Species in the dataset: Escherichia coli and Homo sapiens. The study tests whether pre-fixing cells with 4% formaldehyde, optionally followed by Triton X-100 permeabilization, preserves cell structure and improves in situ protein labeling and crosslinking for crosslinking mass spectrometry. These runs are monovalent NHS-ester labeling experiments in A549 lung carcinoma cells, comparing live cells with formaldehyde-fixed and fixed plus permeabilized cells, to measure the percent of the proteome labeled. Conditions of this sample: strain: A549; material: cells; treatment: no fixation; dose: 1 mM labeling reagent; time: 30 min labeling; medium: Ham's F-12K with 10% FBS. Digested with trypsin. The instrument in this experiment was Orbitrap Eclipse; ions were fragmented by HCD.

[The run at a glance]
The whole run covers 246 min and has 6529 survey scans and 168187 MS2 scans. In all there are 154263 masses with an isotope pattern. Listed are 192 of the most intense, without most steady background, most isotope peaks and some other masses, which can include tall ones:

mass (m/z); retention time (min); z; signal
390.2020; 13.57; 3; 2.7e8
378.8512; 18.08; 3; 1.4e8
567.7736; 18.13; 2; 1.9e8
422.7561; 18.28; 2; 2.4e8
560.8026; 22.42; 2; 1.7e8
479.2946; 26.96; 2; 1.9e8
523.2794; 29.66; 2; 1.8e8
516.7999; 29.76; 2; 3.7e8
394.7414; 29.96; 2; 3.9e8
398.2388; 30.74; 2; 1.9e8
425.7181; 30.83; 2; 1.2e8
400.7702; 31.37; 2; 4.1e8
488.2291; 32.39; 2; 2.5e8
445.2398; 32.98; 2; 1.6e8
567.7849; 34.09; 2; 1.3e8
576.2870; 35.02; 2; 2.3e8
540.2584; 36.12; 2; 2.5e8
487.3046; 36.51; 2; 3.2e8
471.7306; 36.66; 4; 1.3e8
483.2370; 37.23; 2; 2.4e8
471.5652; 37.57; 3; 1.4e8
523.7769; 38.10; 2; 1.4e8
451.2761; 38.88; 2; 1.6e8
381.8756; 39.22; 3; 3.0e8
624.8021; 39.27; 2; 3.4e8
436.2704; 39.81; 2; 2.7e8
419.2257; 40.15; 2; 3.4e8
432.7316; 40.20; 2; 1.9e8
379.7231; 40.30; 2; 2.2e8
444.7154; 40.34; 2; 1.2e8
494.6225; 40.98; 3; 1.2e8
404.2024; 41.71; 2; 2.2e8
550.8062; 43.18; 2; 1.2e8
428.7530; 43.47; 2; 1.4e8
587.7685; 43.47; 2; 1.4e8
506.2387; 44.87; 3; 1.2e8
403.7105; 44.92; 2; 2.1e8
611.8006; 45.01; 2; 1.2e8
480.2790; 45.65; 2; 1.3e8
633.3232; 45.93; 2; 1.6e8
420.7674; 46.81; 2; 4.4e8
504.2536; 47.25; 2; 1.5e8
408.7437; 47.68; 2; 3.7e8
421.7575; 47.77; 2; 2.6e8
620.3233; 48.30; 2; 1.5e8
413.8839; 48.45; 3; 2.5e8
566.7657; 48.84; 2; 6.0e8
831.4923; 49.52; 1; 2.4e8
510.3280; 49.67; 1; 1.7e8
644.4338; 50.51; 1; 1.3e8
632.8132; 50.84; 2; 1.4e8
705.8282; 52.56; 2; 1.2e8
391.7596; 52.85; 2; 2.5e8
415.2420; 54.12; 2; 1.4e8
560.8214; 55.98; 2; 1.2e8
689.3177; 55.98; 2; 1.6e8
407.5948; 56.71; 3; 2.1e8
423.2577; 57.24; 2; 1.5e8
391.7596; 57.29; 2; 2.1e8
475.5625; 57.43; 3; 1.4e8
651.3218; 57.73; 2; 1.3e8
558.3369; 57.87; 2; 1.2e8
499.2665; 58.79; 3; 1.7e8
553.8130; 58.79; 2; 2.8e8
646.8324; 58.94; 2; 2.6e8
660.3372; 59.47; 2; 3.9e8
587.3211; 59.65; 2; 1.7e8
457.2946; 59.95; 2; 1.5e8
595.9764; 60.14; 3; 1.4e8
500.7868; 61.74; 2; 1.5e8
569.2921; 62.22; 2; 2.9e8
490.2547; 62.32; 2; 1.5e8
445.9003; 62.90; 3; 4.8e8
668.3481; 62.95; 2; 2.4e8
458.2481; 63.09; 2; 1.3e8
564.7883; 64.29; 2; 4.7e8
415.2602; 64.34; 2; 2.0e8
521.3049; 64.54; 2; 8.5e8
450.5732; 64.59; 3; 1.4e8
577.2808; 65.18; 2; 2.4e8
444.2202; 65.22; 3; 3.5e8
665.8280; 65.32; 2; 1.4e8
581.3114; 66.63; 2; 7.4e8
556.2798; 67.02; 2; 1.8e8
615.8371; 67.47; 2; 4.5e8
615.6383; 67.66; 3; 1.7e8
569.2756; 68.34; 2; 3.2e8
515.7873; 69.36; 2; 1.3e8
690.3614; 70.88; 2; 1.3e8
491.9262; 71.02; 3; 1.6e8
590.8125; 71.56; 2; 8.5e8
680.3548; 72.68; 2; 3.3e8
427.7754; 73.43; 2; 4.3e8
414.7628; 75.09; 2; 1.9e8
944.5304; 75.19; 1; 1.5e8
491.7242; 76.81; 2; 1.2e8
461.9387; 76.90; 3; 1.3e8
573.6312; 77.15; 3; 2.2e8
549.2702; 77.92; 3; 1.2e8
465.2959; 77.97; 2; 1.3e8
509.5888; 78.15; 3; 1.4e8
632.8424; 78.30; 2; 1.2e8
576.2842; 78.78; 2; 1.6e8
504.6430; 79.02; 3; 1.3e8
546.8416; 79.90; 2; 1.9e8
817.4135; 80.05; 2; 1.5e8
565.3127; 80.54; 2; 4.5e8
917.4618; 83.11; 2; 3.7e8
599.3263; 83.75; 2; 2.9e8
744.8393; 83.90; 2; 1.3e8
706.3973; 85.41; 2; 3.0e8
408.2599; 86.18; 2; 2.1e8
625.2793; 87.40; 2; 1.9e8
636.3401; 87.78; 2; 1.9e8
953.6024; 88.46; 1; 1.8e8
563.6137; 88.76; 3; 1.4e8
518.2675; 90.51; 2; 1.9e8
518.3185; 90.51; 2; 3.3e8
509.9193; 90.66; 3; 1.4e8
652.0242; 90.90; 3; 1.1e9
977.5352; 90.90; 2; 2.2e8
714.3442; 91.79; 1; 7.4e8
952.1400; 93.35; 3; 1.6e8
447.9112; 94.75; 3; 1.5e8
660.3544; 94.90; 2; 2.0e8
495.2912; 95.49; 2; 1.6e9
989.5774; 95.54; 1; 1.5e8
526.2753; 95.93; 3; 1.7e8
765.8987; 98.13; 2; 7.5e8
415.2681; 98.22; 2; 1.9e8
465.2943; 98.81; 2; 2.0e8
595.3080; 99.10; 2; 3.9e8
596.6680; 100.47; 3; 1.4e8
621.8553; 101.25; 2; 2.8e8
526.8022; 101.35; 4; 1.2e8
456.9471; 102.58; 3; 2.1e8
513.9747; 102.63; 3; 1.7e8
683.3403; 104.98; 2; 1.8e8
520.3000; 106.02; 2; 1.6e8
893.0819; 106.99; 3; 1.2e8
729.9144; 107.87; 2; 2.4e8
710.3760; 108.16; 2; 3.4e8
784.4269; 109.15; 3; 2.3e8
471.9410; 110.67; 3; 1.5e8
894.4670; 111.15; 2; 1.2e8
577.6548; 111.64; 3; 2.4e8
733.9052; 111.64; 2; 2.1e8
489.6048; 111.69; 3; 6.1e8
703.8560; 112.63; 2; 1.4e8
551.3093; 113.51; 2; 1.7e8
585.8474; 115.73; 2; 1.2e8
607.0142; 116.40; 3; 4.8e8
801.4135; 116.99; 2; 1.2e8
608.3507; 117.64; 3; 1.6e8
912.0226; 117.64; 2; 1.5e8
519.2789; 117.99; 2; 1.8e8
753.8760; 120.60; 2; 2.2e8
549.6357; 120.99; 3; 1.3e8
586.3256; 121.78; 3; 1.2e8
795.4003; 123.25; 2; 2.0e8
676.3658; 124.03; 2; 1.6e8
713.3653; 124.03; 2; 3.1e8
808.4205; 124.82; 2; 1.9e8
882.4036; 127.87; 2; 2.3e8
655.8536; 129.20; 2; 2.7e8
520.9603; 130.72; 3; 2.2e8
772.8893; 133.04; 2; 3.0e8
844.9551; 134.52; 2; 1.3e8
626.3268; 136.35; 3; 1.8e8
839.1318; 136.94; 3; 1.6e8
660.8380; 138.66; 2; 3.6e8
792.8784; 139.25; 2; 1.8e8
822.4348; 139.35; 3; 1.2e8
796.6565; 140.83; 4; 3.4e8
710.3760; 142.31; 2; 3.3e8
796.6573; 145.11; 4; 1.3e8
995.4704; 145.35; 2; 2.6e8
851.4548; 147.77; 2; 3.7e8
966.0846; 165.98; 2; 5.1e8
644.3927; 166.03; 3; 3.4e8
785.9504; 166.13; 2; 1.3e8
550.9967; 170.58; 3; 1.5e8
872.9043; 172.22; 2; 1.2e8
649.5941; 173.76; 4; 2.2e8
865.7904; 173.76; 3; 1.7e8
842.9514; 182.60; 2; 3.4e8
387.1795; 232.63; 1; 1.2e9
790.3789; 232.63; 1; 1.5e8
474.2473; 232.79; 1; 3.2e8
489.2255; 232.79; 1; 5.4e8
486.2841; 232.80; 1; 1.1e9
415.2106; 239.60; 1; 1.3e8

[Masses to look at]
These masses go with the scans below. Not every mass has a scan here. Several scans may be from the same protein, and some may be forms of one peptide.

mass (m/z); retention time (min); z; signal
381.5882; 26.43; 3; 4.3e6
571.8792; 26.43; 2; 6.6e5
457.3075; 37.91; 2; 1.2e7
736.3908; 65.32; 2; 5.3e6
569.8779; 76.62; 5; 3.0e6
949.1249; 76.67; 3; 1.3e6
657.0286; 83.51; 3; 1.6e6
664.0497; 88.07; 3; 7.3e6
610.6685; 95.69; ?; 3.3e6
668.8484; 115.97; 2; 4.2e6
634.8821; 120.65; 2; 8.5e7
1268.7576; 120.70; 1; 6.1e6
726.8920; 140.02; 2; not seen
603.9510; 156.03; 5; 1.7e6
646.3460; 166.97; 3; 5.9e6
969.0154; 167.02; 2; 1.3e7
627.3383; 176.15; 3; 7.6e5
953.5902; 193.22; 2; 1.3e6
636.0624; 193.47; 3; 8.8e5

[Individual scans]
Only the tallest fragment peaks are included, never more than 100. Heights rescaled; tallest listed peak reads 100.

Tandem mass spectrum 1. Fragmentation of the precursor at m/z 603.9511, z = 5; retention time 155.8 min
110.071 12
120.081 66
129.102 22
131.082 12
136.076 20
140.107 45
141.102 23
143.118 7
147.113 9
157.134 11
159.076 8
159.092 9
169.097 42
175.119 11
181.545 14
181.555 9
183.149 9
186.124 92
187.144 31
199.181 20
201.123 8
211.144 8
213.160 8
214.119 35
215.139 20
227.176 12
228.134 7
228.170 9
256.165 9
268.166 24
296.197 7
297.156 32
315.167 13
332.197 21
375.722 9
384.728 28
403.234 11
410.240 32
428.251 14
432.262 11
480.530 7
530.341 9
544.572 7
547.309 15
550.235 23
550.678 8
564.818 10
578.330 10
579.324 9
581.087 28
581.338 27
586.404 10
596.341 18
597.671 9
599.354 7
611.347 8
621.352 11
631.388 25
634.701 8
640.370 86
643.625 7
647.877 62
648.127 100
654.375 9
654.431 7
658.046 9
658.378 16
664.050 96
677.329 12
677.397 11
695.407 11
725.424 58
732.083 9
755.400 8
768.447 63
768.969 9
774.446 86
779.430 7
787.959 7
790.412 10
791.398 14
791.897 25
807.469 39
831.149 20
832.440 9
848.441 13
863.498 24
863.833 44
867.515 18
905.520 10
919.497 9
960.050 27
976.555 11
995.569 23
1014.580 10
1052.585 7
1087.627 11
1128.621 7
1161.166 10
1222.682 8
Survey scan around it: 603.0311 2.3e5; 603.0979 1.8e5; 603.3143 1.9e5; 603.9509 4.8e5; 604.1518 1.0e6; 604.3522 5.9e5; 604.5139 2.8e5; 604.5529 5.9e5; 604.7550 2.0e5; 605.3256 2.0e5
Interpretation: NVTLPAVFK[Propionyl]APIRPDIVNFVHTNLRK
Match confidence: probable
Peak labels: y1 (147.113), y4 (530.341), y5 (631.388), y6 (768.447), y6 2+ (384.728), y7 (867.515), y8 (1014.580), y9 (1128.621), y9 2+ (564.818), y16 2+ (960.050), y16 3+ (640.370), y17 2+ (995.569), y17 3+ (664.050), y18 2+ (1087.627), y18 3+ (725.424), y19 2+ (1161.166), y19 3+ (774.446), y20 3+ (807.469), y21 3+ (831.149), y22 3+ (863.498), b2 (214.119), b3 (315.167), b4 (428.251), b6 (596.341), b7 (695.407), y1-H2O (129.102), y6-H2O 2+ (375.722), b3-H2O (297.156), b4-H2O (410.240), b6-H2O (578.330), b7-H2O (677.397), a2 (186.124), int(PA-CO) (141.102), int(PA) (169.097), int(LP-CO) (183.149), int(TL-CO) (187.144), int(VT) (201.123), int(LP) (211.144), int(IV) (213.160), int(TL) (215.139), int(NL) (228.134), int(K[Propionyl]A-CO) (228.170), int(K[Propionyl]A) (256.165), int(PAV) (268.166), int(FK[Propionyl]) (332.197), int(FK[Propionyl]A) (403.234), int(PIRPD) (579.324), int(PAVFK[Propionyl]) (599.354), imm H (110.071), imm F (120.081), y22 3+ M+1 (863.833)

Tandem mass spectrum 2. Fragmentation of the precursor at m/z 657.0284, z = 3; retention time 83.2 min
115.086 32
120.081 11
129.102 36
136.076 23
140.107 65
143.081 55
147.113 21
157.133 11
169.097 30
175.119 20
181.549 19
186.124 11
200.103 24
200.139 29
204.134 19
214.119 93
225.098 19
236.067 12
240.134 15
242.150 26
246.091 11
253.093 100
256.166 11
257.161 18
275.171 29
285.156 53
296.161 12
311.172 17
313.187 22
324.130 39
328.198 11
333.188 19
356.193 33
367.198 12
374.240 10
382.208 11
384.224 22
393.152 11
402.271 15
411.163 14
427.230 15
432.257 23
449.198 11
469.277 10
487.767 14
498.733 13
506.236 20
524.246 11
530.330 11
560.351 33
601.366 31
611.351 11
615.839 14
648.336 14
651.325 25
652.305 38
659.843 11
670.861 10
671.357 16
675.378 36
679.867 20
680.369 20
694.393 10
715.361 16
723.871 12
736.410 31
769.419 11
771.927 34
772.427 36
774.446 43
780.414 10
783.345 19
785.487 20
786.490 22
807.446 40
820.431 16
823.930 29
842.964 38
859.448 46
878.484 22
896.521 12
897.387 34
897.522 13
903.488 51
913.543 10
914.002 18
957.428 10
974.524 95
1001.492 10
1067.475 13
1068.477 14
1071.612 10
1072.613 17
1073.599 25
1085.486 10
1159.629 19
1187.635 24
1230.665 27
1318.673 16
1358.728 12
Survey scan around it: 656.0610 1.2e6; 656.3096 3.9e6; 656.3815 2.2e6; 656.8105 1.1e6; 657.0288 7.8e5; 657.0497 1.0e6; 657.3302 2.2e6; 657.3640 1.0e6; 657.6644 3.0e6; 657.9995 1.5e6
Interpretation: AAAAAAALQAK[Propionyl]SDEKAAVAGK
Match confidence: possible
Other possibilities: AAAAAAALQAKSDEK[Propionyl]AAVAGK [unlikely]
The peaks do not settle the modification site.
Peak labels for the leading candidate: y1 (147.113), y2 (204.134), y3 (275.171), y4 (374.240), y11 (1159.629), y12 (1230.665), y12 2+ (615.839), y13 (1358.728), y13 2+ (679.867), y14 2+ (736.410), y15 2+ (771.927), y16 2+ (807.446), y17 2+ (842.964), y18 2+ (878.484), y19 2+ (914.002), b2 (143.081), b3 (214.119), b4 (285.156), b5 (356.193), b6 (427.230), b8 (611.351), y1-H2O (129.102), y3-H2O (257.161), y13-H2O 2+ (670.861), y13-NH3 2+ (671.357), a2 (115.086), a3 (186.124), a5 (328.198), int(AAV) (242.150), int(AAL) (256.166), int(ALQ) (313.187), int(QAK[Propionyl]) (384.224), y13 2+ M+1 (680.369), y15 2+ M+1 (772.427)

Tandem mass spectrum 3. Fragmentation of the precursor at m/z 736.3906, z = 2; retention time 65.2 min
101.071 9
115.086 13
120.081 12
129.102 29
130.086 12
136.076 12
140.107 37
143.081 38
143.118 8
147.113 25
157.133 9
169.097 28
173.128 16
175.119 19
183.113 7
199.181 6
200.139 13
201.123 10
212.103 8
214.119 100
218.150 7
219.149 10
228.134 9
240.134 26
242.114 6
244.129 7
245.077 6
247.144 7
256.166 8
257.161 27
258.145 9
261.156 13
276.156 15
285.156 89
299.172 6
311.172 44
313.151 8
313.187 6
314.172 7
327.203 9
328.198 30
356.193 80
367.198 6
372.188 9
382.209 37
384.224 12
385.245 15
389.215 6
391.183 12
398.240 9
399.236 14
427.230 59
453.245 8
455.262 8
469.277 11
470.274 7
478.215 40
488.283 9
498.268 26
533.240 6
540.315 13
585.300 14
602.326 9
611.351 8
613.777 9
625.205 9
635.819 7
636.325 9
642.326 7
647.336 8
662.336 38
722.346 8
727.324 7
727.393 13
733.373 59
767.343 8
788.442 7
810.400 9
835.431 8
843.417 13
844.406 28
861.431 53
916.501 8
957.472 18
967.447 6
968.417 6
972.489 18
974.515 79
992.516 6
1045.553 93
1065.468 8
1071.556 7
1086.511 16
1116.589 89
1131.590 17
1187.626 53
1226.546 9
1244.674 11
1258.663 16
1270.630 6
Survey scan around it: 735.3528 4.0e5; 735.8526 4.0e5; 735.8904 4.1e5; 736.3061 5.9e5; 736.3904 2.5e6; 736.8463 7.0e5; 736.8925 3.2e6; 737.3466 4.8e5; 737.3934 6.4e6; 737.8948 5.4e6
Interpretation: AAAAAAALQAK[Propionyl]SDEK
Match confidence: probable
Peak labels: y1 (147.113), y2 (276.156), y3 (391.183), y4 (478.215), y5 (662.336), y6 (733.373), y7 (861.431), y8 (974.515), y9 (1045.553), y10 (1116.589), y11 (1187.626), y12 (1258.663), b2 (143.081), b3 (214.119), b4 (285.156), b5 (356.193), b6 (427.230), b7 (498.268), b8 (611.351), y1-H2O (129.102), y1-NH3 (130.086), y2-H2O (258.145), y7-H2O (843.417), y7-NH3 (844.406), a2 (115.086), a4 (257.161), a5 (328.198), a6 (399.236), a7 (470.274), int(DE) (245.077), int(AK[Propionyl]) (256.166), int(ALQ) (313.187), int(AAAL) (327.203), int(QAK[Propionyl]) (384.224), imm Q (101.071)

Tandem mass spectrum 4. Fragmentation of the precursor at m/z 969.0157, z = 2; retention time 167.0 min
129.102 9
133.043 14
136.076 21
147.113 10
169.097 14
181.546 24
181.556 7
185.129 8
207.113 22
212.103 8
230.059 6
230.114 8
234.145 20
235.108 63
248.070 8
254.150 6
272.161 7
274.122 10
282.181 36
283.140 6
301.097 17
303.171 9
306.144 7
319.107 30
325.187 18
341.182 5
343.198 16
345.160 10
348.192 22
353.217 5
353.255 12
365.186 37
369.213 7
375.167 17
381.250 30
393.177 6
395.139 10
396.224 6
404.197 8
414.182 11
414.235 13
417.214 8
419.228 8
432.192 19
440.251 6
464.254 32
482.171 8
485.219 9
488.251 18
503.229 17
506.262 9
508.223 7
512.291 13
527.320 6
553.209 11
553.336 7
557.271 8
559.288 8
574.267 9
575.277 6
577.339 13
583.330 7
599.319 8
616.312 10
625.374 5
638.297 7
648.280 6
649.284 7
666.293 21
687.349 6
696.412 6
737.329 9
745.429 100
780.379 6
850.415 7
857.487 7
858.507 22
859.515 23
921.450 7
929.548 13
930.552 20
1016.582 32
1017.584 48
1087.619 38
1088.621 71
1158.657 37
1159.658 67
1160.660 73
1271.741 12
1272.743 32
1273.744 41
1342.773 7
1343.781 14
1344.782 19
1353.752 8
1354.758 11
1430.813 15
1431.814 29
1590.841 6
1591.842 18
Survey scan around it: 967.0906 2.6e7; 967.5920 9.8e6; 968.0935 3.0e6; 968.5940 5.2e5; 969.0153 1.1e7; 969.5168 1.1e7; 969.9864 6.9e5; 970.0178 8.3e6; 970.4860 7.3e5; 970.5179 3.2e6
Interpretation: YAIC[Carbamidomethyl]SALAASALPALVMSK
Match confidence: confident
Peak labels: y1 (147.113), y2 (234.145), y3 (365.186), y4 (464.254), y5 (577.339), y7 (745.429), y8 (858.507), y9 (929.548), y10 (1016.582), y11 (1087.619), y12 (1158.657), y13 (1271.741), y14 (1342.773), b2 (235.108), b3 (348.192), b4 (508.223), b6 (666.293), b8 (850.415), b9 (921.450), y1-H2O (129.102), b6-H2O (648.280), a2 (207.113), a6 (638.297), int(AAS-H2O) (212.103), int(AAS) (230.114), int(SAL-H2O) (254.150), int(SAL) (272.161), int(ALP) (282.181), int(C[Carbamidomethyl]SA-H2O) (301.097), int(C[Carbamidomethyl]SA) (319.107), int(SALA) (343.198), int(AIC[Carbamidomethyl]) (345.160), int(ALPA) (353.217), int(SALP) (369.213), int(PALV) (381.250), int(AIC[Carbamidomethyl]S) (432.192), int(PALVM) (512.291), int(PALVMS) (599.319), imm C(cam) (133.043), imm Y (136.076), y8 M+1 (859.515)

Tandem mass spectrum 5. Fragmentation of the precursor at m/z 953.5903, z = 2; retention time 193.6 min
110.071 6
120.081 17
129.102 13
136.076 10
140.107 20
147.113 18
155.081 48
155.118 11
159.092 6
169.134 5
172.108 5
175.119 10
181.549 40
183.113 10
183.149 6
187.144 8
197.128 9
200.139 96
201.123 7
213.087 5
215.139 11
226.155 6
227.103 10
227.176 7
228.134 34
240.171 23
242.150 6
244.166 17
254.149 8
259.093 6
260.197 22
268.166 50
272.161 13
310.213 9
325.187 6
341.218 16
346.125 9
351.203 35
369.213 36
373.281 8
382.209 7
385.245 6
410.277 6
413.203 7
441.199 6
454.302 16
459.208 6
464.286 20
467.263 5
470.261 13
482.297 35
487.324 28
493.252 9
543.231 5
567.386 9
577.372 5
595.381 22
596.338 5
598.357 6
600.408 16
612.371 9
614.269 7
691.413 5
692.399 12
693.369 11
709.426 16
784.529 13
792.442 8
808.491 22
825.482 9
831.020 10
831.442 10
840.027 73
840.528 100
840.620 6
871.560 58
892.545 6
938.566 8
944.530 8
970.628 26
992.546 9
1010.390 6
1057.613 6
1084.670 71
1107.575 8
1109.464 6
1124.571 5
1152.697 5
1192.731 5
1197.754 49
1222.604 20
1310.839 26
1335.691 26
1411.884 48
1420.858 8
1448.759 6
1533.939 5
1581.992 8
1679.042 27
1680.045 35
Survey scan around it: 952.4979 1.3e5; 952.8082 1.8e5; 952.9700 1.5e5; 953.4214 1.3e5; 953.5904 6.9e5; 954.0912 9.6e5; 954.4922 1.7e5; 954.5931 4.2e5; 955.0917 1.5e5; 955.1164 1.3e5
Interpretation: NIPGITLLNVSK[Propionyl]LNILK
Match confidence: probable
Peak labels: y1 (147.113), y2 (260.197), y3 (373.281), y4 (487.324), y5 (600.408), y6 (784.529), y7 (871.560), y8 (970.628), y9 (1084.670), y10 (1197.754), y11 (1310.839), y12 (1411.884), y14 (1581.992), y15 (1679.042), y15 2+ (840.027), b2 (228.134), b3 (325.187), b4 (382.209), b6 (596.338), b7 (709.426), y1-H2O (129.102), y15-H2O 2+ (831.020), b7-H2O (691.413), b7-NH3 (692.399), a2 (200.139), int(GIT-H2O) (254.149), int(IPG) (268.166), int(GIT) (272.161), int(LLN) (341.218), int(PGIT) (369.213), int(SK[Propionyl]L) (385.245), int(LNIL) (454.302), int(PGITL) (482.297), int(PGITLL) (595.381), y15 2+ M+1 (840.528), y15 M+1 (1680.045)

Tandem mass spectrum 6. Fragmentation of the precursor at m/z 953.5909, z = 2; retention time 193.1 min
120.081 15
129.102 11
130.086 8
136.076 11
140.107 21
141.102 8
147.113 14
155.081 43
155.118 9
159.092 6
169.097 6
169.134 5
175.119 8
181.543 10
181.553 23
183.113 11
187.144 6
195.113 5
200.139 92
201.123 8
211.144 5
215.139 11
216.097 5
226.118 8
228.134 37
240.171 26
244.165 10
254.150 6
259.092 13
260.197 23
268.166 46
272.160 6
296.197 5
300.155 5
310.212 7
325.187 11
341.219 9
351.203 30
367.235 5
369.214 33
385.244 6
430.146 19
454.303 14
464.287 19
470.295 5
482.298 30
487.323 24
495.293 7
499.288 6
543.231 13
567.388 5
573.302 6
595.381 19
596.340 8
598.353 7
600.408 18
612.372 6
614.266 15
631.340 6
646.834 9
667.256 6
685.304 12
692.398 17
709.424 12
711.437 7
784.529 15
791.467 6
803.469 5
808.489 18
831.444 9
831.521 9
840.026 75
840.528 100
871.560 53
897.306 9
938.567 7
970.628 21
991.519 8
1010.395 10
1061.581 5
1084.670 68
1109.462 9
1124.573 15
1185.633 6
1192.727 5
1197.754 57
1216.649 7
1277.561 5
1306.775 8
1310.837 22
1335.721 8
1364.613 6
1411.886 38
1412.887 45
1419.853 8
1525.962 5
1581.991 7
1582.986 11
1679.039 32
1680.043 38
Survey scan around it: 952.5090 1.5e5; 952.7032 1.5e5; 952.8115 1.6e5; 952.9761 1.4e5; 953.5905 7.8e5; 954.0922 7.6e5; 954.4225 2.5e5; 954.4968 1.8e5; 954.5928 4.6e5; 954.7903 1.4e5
The same precursor as scan 5. Shared peaks include that scan's y8, y9, y10, y11, y12, y14, y15 and y15 2+.
Interpretation: NIPGITLLNVSK[Propionyl]LNILK
Match confidence: probable
Peak labels: y1 (147.113), y2 (260.197), y4 (487.323), y5 (600.408), y6 (784.529), y7 (871.560), y8 (970.628), y9 (1084.670), y10 (1197.754), y11 (1310.837), y12 (1411.886), y14 (1581.991), y15 (1679.039), y15 2+ (840.026), b2 (228.134), b3 (325.187), b5 (495.293), b6 (596.340), b7 (709.424), b12 (1306.775), b13 (1419.853), y1-H2O (129.102), y1-NH3 (130.086), y4-NH3 (470.295), y15-NH3 2+ (831.521), b7-NH3 (692.398), a2 (200.139), int(PG) (155.081), int(IT-CO) (187.144), int(IP) (211.144), int(IT) (215.139), int(SK[Propionyl]-CO) (244.165), int(SK[Propionyl]-H2O) (254.150), int(IPG) (268.166), int(SK[Propionyl]) (272.160), int(LLN) (341.219), int(SK[Propionyl]L-H2O) (367.235), int(PGIT) (369.214), int(SK[Propionyl]L) (385.244), int(LNIL) (454.303), int(PGITL) (482.298), int(SK[Propionyl]LN) (499.288), int(PGITLL) (595.381), y15 2+ M+1 (840.528), y12 M+1 (1412.887), y14 M+1 (1582.986), y15 M+1 (1680.043)

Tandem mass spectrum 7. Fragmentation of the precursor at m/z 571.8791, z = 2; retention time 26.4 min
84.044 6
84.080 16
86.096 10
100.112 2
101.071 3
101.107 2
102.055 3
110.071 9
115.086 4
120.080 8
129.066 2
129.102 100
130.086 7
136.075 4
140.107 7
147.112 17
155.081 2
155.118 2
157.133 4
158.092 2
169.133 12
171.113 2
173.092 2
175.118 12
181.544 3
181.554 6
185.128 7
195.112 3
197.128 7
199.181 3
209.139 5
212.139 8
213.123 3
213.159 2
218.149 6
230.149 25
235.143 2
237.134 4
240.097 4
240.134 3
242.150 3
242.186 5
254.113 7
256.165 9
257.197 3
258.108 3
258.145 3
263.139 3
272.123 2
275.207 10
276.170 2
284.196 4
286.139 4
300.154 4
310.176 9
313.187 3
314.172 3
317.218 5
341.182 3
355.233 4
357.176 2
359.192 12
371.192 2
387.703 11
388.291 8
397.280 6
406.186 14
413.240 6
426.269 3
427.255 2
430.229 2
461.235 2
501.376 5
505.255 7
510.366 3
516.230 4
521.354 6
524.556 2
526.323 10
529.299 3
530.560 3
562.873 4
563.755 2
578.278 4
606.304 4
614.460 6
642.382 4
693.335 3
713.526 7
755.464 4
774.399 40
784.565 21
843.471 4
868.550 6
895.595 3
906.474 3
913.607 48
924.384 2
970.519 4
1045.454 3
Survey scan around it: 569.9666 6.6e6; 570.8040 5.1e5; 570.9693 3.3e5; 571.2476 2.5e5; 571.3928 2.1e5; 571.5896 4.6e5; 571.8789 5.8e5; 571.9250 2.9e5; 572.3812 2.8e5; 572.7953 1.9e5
Interpretation: TKEAVLLLKK
Match confidence: confident
Peak labels: y1 (147.112), y2 (275.207), y3 (388.291), y4 (501.376), y5 (614.460), y6 (713.526), y7 (784.565), y8 (913.607), y9 2+ (521.354), b2 (230.149), b3 (359.192), b4 (430.229), b5 (529.299), b6 (642.382), b7 (755.464), b8 (868.550), y1-H2O (129.102), y1-NH3 (130.086), y2-H2O (257.197), y8-H2O (895.595), b2-H2O (212.139), b2-NH3 (213.123), b3-H2O (341.182), b8-NH3 2+ (426.269), prec-H2O 2+ (562.873), int(AVL) (284.196), int(EAV) (300.154), int(AVLL) (397.280), int(EAVL) (413.240), imm E-H2O (84.044), imm K-NH3 (84.080), imm L/I (86.096), imm K (101.107), imm E (102.055)

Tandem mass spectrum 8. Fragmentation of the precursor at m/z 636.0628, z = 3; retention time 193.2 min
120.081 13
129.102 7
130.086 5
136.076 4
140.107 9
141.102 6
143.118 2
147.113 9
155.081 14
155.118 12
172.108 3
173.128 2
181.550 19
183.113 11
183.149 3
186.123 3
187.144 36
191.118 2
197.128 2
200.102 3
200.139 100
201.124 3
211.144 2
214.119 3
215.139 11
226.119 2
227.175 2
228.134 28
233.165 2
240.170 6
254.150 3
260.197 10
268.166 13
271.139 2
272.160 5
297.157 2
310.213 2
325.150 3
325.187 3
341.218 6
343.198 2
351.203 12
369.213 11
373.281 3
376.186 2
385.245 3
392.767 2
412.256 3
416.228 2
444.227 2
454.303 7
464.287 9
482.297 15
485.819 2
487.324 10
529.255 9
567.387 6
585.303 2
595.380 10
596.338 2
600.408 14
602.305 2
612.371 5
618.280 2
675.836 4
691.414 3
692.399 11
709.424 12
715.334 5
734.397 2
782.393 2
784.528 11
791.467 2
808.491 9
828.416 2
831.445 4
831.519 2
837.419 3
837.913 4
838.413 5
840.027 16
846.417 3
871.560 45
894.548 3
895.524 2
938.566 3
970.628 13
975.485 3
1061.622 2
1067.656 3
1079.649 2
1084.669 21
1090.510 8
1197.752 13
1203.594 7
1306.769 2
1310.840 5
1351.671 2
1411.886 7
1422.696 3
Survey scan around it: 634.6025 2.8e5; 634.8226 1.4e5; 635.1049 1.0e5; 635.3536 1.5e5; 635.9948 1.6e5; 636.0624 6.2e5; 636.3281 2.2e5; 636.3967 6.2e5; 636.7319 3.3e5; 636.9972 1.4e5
Same neutral mass as scan 5, at another charge and at about the same time. Recurring here: that scan's y6, y7, y8, y9, y10, y11, y12 and y15 2+.
Interpretation: NIPGITLLNVSK[Propionyl]LNILK
Match confidence: probable
Peak labels: y1 (147.113), y2 (260.197), y3 (373.281), y3 2+ (187.144), y4 (487.324), y5 (600.408), y6 (784.528), y6 2+ (392.767), y7 (871.560), y8 (970.628), y8 2+ (485.819), y9 (1084.669), y10 (1197.752), y11 (1310.840), y12 (1411.886), y15 2+ (840.027), b2 (228.134), b3 (325.187), b6 (596.338), b7 (709.424), b12 (1306.769), y1-H2O (129.102), y1-NH3 (130.086), y15-NH3 2+ (831.519), b7-H2O (691.414), b7-NH3 (692.399), a2 (200.139), int(PG) (155.081), int(IP-CO) (183.149), int(NV-CO) (186.123), int(IT-H2O) (197.128), int(IP) (211.144), int(NV) (214.119), int(IT) (215.139), int(LL) (227.175), int(SK[Propionyl]-H2O) (254.150), int(IPG) (268.166), int(SK[Propionyl]) (272.160), int(LLN) (341.218), int(PGIT) (369.213), int(SK[Propionyl]L) (385.245), int(K[Propionyl]LN) (412.256), int(LNIL) (454.303), int(PGITL) (482.297), int(PGITLL) (595.380)

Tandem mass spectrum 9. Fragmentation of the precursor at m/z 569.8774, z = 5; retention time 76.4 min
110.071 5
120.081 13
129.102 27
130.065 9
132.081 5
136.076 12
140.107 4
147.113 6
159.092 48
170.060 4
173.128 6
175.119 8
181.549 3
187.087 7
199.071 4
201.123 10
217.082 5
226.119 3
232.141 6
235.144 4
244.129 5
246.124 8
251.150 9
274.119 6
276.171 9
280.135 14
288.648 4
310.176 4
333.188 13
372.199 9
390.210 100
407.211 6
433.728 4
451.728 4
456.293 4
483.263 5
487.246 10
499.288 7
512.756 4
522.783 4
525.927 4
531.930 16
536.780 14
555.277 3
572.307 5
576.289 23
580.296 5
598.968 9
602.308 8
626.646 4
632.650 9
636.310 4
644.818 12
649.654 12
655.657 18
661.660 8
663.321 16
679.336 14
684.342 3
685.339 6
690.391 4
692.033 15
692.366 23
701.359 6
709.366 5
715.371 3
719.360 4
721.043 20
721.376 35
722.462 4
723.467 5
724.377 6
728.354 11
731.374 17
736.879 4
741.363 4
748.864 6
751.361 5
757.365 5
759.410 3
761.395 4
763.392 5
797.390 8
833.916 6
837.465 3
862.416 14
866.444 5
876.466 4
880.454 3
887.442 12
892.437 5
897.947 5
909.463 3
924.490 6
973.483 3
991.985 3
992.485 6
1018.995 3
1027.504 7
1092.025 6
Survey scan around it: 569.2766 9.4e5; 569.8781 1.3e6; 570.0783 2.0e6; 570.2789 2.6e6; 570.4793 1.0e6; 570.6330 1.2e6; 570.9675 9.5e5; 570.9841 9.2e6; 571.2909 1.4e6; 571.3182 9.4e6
Interpretation: KN[Deamidated]NRQPYAVSELAGHQTSAESWGTGR
Match confidence: likely
Other possibilities: KNN[Deamidated]RQPYAVSELAGHQTSAESWGTGR [unlikely]
The peaks do not settle the modification site.
Peak labels for the leading candidate: y1 (175.119), y2 (232.141), y3 (333.188), y4 (390.210), y5 (576.289), y5 2+ (288.648), y6 (663.321), b2 (244.129), b7 2+ (451.728), b8 (973.483), b8 2+ (487.246), b9 2+ (536.780), b10 2+ (580.296), b11 2+ (644.818), b12 2+ (701.359), b13 2+ (736.879), b15 2+ (833.916), b16 2+ (897.947), b16 3+ (598.968), b17 3+ (632.650), b18 2+ (991.985), b18 3+ (661.660), b19 2+ (1027.504), b19 3+ (685.339), b20 2+ (1092.025), b20 3+ (728.354), b21 3+ (757.365), y4-H2O (372.199), y5-NH3 2+ (280.135), b2-H2O (226.119), b6-H2O (721.376), b11-NH3 2+ (636.310), b19-NH3 2+ (1018.995), int(SE-H2O) (199.071), int(SE) (217.082), int(SW-CO) (246.124), int(SW) (274.119), imm H (110.071), imm Y (136.076), imm W (159.092), b18 2+ M+1 (992.485)

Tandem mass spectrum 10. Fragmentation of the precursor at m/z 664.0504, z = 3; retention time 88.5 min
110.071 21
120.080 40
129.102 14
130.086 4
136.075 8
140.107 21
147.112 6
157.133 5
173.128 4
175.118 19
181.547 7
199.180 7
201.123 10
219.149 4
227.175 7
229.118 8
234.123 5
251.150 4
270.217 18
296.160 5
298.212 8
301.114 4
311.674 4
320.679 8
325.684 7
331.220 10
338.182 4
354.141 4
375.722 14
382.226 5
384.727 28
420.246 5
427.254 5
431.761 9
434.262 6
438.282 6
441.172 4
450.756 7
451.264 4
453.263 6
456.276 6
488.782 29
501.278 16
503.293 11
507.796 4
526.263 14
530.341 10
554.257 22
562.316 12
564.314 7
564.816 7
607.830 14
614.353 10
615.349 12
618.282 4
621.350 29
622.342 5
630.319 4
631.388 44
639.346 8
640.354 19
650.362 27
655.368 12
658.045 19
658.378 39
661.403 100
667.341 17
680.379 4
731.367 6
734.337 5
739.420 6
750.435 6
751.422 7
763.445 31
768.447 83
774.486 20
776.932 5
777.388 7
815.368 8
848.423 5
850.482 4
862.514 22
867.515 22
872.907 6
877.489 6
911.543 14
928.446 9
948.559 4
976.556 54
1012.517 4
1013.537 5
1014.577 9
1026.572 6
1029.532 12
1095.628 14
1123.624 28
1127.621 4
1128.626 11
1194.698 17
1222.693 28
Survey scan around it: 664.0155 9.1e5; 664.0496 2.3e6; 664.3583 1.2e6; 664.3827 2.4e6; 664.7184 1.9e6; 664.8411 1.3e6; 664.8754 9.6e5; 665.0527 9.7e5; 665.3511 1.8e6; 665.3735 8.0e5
Compared with scan 1, the neutral mass is about 1025.59 Da lighter. Recurring here: scan 1's y4, y5, y6, y6 2+, y7, y8, y9 and y9 2+.
Interpretation: APIRPDIVNFVHTNLRK
Match confidence: confident
Peak labels: y1 (147.112), y4 (530.341), y5 (631.388), y6 (768.447), y6 2+ (384.727), y7 (867.515), y7 2+ (434.262), y8 (1014.577), y8 2+ (507.796), y9 (1128.626), y9 2+ (564.816), y10 2+ (614.353), y13 2+ (776.932), b4 (438.282), b6 (650.362), b6 2+ (325.684), b7 (763.445), b7 2+ (382.226), b8 (862.514), b8 2+ (431.761), b9 (976.556), b9 2+ (488.782), b10 (1123.624), b10 2+ (562.316), b11 (1222.693), b12 2+ (680.379), y1-H2O (129.102), y1-NH3 (130.086), y6-H2O (750.435), y6-NH3 (751.422), y6-H2O 2+ (375.722), y7-NH3 (850.482), a9 (948.559), a10 (1095.628), a11 (1194.698), prec-H2O 3+ (658.045), prec-NH3 3+ (658.378), int(DI-CO) (201.123), int(DI) (229.118), int(VHT) (338.182), imm H (110.071), imm F (120.080)

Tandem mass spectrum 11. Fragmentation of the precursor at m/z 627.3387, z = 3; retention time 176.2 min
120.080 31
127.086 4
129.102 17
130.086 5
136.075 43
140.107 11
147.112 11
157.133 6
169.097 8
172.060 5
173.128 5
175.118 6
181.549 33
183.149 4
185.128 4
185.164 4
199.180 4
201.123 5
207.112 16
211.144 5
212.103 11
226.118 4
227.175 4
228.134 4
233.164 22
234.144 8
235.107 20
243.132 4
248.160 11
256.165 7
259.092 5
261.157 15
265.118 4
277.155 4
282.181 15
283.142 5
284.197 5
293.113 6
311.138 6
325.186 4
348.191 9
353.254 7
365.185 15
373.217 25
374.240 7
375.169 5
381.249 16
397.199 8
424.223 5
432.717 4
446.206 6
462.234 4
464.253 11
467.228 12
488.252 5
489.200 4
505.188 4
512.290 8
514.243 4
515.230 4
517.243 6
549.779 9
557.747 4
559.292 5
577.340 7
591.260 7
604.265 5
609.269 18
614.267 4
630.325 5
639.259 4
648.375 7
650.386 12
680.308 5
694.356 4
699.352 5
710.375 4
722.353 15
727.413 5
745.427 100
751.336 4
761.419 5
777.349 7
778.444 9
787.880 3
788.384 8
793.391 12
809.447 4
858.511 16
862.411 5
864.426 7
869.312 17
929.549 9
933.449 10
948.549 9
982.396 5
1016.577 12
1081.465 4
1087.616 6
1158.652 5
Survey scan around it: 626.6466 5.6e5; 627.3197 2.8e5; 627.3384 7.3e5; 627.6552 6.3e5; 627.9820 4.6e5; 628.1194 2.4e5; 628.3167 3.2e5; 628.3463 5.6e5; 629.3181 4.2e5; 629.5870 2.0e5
Compared with scan 4, this peptide measures about 57.02 Da lighter. Shared peaks include scan 4's y4, y5, y7, y8, y9, y10, y11 and y12. Shifted by that mass: scan 4's b6 to 609.269, b8 to 793.391, b9 to 864.426.
Interpretation: YAICSALAASALPALVMSK
Match confidence: confident
Peak labels: y1 (147.112), y2 (234.144), y3 (365.185), y4 (464.253), y5 (577.340), y6 (648.375), y7 (745.427), y7 2+ (373.217), y8 (858.511), y9 (929.549), y10 (1016.577), y11 (1087.616), y12 (1158.652), b2 (235.107), b3 (348.191), b6 (609.269), b7 (722.353), b8 (793.391), b9 (864.426), y1-H2O (129.102), y1-NH3 (130.086), y7-H2O (727.413), b6-H2O (591.260), b10-H2O (933.449), a2 (207.112), a7 (694.356), int(AI-CO) (157.133), int(PA) (169.097), int(LP-CO) (183.149), int(AI) (185.128), int(LP) (211.144), int(ALA) (256.165), int(ALP) (282.181), int(ALV) (284.197), int(AICS) (375.169), int(PALV) (381.249), int(PALVM) (512.290), imm Y (136.075)

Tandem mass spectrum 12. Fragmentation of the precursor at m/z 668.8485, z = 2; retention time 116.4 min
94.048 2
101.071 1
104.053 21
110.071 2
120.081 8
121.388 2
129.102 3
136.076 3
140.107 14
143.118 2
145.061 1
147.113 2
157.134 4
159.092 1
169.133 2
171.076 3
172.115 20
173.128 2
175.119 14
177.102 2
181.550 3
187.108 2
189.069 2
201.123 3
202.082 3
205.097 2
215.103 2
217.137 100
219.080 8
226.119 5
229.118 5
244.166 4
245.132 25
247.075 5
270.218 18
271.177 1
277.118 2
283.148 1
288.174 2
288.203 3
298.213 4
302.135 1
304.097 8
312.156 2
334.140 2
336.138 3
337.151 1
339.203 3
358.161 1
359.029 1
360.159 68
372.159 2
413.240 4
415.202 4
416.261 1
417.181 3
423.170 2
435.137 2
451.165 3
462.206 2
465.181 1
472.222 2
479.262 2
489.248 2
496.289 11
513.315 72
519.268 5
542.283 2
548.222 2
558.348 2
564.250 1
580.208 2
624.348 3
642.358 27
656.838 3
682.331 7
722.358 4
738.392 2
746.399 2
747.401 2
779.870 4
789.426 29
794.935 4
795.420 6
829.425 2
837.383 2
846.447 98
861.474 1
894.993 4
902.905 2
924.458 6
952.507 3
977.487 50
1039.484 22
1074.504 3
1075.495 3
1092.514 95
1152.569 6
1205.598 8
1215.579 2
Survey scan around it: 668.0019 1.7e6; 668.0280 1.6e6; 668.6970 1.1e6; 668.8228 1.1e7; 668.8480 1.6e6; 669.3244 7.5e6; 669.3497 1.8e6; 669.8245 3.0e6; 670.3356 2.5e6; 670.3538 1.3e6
Interpretation: K[Propionyl]LDELYGTWR
Match confidence: possible
Peak labels: y1 (175.119), y4 (519.268), y5 (682.331), y6 (795.420), y7 (924.458), y8 (1039.484), y9 (1152.569), b2 (298.213), b3 (413.240), b4 (542.283), a1 (157.134), a2 (270.218), imm Y (136.076), imm W (159.092)

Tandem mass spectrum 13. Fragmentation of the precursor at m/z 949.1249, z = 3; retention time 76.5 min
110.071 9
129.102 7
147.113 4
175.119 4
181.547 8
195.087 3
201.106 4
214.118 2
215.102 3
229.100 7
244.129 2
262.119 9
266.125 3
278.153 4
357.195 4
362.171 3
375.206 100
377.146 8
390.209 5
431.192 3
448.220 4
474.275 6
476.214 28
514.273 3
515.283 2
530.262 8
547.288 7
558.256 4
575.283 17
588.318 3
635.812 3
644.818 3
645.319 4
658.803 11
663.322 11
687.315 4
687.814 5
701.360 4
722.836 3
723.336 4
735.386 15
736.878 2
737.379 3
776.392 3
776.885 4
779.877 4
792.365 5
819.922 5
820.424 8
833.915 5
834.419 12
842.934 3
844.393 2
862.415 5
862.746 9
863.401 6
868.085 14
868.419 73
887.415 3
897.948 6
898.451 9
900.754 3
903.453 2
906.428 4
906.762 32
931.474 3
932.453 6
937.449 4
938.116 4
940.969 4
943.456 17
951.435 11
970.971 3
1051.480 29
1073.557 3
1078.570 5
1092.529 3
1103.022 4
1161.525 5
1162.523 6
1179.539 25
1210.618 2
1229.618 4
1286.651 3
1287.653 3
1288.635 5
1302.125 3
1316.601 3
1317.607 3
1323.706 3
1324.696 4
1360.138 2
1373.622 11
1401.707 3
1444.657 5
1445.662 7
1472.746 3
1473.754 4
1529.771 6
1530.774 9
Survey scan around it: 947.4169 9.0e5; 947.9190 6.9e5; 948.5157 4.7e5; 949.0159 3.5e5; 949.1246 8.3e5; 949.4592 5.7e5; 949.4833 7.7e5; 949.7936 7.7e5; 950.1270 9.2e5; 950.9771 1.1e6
Interpretation: KN[Deamidated]NRQPYAVSELAGHQTSAESWGTGR
Match confidence: likely
Other possibilities: KNN[Deamidated]RQPYAVSELAGHQTSAESWGTGR [unlikely]
The peaks do not settle the modification site.
Peak labels for the leading candidate: y1 (175.119), y4 (390.209), y6 (663.322), y7 (792.365), y8 (863.401), y10 (1051.480), y11 (1179.539), y12 (1316.601), y12 2+ (658.803), y13 (1373.622), y13 2+ (687.315), y14 (1444.657), y14 2+ (722.836), y17 2+ (887.415), y24 3+ (868.085), y25 3+ (906.428), b2 (244.129), b4 (514.273), b11 (1288.635), b11 2+ (644.818), b12 (1401.707), b12 2+ (701.360), b13 (1472.746), b13 2+ (736.878), b14 (1529.771), b15 2+ (833.915), b16 2+ (897.948), y11-H2O (1161.525), y11-NH3 (1162.523), b11-H2O 2+ (635.812), prec-NH3 3+ (943.456), int(AGH) (266.125), imm H (110.071), b11 2+ M+1 (645.319), y13 2+ M+1 (687.814), y14 2+ M+1 (723.336), b13 2+ M+1 (737.379), b16 2+ M+1 (898.451), y12 M+1 (1317.607), y14 M+1 (1445.662), b13 M+1 (1473.754), b14 M+1 (1530.774)

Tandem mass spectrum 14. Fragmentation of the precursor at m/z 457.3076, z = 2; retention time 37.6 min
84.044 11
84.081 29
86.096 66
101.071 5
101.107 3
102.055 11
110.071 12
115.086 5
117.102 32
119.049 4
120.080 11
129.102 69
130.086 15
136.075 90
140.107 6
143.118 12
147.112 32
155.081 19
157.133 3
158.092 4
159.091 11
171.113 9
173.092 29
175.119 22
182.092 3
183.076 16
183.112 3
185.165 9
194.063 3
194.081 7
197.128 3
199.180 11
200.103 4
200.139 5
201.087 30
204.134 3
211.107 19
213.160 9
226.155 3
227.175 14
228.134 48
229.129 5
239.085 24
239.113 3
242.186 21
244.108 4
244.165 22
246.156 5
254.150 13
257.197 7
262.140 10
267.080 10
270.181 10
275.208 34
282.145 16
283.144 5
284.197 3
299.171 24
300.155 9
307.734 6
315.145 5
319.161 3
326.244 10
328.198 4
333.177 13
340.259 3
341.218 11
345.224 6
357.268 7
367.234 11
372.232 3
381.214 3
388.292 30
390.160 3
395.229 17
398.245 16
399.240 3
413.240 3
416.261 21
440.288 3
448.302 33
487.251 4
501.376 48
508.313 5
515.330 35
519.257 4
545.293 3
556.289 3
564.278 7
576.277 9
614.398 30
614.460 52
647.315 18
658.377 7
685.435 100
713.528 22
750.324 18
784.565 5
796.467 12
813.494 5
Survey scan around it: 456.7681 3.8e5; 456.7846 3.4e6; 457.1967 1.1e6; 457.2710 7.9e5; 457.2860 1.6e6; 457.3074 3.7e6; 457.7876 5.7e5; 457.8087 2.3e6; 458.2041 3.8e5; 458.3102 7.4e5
Against scan 7, the neutral mass is about 229.14 Da lighter. Shared peaks include that scan's y1, y2, y3, y4, y5, y6 and y7. Moved by the same mass: that scan's b4 to 201.087 (b2 here), b5 to 300.155 (b3 here), b6 to 413.240 (b4 here).
Interpretation: EAVLLLKK
Match confidence: confident
Peak labels: y1 (147.112), y2 (275.208), y3 (388.292), y4 (501.376), y5 (614.460), y5 2+ (307.734), y6 (713.528), y6 2+ (357.268), y7 (784.565), b2 (201.087), b3 (300.155), b4 (413.240), y1-H2O (129.102), y1-NH3 (130.086), y2-H2O (257.197), b2-H2O (183.076), b3-H2O (282.145), b4-H2O (395.229), b5-H2O (508.313), a1 (102.055), a2 (173.092), prec-H2O 2+ (448.302), int(AVL) (284.197), int(VLL) (326.244), int(LLL) (340.259), imm E-H2O (84.044), imm K-NH3 (84.081), imm L/I (86.096), imm K (101.107)
Probably co-isolated: VQAVVAVAR [z=2] - y1 (175.119), b2 (228.134), y2 (246.156), b3 (299.171), y3 (345.224), y4 (416.261), y5 (515.330), y6 (614.398), y7 (685.435), y8 (813.494)

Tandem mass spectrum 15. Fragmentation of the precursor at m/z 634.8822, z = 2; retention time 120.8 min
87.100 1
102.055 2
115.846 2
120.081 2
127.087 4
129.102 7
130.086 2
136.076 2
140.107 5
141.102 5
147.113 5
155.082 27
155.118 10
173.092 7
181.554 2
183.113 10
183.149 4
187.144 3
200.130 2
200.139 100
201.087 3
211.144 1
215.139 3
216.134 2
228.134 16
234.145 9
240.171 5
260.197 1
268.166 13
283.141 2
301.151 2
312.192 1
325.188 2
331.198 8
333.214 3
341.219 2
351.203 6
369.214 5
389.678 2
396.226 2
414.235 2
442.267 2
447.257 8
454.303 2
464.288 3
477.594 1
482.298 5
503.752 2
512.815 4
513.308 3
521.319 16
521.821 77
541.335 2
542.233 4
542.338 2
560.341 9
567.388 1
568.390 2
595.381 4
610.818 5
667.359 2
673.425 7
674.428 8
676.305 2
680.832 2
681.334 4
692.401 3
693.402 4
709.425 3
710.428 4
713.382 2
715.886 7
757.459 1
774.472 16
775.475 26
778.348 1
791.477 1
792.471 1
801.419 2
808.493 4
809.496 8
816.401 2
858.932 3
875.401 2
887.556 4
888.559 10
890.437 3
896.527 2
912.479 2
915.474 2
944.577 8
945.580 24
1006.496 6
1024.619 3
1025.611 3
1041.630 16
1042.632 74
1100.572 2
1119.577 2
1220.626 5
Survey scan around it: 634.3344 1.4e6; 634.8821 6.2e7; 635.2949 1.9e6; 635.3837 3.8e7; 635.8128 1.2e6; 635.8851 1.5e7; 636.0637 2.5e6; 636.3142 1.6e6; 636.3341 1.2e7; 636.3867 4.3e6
Relative to scan 5, the neutral mass is about 637.42 Da lighter. The peaks in common include that scan's b2, b3, b7 and y1. Moved by the same mass: that scan's y7 to 234.145 (y2 here), y8 to 333.214 (y3 here), y9 to 447.257 (y4 here), y10 to 560.341 (y5 here), y11 to 673.425 (y6 here).
Interpretation: NIPGITLLNVSK
Match confidence: confident
Peak labels: y1 (147.113), y2 (234.145), y3 (333.214), y4 (447.257), y5 (560.341), y6 (673.425), y7 (774.472), y8 (887.556), y9 (944.577), y10 (1041.630), y10 2+ (521.319), b2 (228.134), b3 (325.188), b7 (709.425), y1-H2O (129.102), y1-NH3 (130.086), y2-H2O (216.134), b7-NH3 (692.401), a2 (200.139), int(IPG) (268.166), int(NVS-H2O) (283.141), int(NVS) (301.151), int(LLN) (341.219), int(PGIT) (369.214), int(LNVS) (414.235), int(TLLN) (442.267), int(PGITL) (482.298), int(PGITLL) (595.381)

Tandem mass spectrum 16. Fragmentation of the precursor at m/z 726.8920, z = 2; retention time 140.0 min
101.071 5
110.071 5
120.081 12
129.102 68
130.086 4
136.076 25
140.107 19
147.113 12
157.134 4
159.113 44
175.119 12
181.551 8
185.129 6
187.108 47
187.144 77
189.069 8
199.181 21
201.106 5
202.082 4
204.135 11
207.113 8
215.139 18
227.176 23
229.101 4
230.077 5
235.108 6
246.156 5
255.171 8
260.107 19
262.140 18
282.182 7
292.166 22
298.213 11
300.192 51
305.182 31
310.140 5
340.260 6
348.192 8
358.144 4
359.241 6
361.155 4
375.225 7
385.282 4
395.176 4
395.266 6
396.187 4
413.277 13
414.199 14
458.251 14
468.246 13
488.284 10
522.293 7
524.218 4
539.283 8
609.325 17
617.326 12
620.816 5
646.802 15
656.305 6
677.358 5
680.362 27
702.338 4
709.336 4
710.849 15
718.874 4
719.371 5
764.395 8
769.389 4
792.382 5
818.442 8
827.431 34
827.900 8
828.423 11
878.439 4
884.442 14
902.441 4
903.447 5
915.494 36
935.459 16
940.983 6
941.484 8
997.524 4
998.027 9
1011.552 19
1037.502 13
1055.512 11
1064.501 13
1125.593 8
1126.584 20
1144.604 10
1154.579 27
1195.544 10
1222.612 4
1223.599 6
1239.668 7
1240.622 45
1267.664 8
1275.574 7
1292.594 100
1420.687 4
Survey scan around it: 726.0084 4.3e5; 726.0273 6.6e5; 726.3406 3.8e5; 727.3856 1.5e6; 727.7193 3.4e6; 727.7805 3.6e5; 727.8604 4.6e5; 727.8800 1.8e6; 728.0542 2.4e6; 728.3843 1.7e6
Interpretation: VLNDK[Propionyl]FASFIDK
Match confidence: probable
Peak labels: y1 (147.113), y2 (262.140), y3 (375.225), y4 (522.293), y5 (609.325), y6 (680.362), y7 (827.431), y8 (1011.552), y9 (1126.584), y10 (1240.622), y10 2+ (620.816), y11 2+ (677.358), y1-H2O (129.102), y1-NH3 (130.086), y10-H2O (1222.612), y10-NH3 (1223.599), imm F (120.081)

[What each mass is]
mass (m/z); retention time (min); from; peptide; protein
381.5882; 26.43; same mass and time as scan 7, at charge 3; TKEAVLLLKK; RPL4
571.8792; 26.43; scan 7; TKEAVLLLKK; RPL4
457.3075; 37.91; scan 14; EAVLLLKK; RPL4
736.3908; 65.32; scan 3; AAAAAAALQAK[Propionyl]SDEK; RPL4
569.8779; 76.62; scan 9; KN[Deamidated]NRQPYAVSELAGHQTSAESWGTGR (site uncertain); RPL4
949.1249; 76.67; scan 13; KN[Deamidated]NRQPYAVSELAGHQTSAESWGTGR (site uncertain); RPL4
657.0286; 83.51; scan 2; AAAAAAALQAK[Propionyl]SDEKAAVAGK (site uncertain); RPL4
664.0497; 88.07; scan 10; APIRPDIVNFVHTNLRK; RPL4
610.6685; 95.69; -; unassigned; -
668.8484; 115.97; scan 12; K[Propionyl]LDELYGTWR (only a guess); RPL4, if the peptide is right
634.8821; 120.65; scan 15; NIPGITLLNVSK; RPL4
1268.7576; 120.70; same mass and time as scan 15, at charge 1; NIPGITLLNVSK; RPL4
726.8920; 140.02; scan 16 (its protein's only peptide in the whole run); VLNDK[Propionyl]FASFIDK; KRT74 (or a close relative), a contaminant (rests on one peptide)
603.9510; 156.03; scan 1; NVTLPAVFK[Propionyl]APIRPDIVNFVHTNLRK; RPL4
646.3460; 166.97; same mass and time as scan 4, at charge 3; YAIC[Carbamidomethyl]SALAASALPALVMSK; RPL4
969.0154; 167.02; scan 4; YAIC[Carbamidomethyl]SALAASALPALVMSK; RPL4
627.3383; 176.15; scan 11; YAICSALAASALPALVMSK; RPL4
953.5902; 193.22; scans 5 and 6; NIPGITLLNVSK[Propionyl]LNILK; RPL4
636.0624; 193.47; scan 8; NIPGITLLNVSK[Propionyl]LNILK; RPL4

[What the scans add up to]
- Scans 1, 2, 3, 4, 5, 6, 7, 8, 9, 10, 11, 13, 14 and 15: 10 peptides of Large ribosomal subunit protein uL4 (RPL4, P36578). These scans cover residues 21-71, 122-140, 164-173, 223-239 and 354-374 of its 427 residues. Scan 12 may belong here too.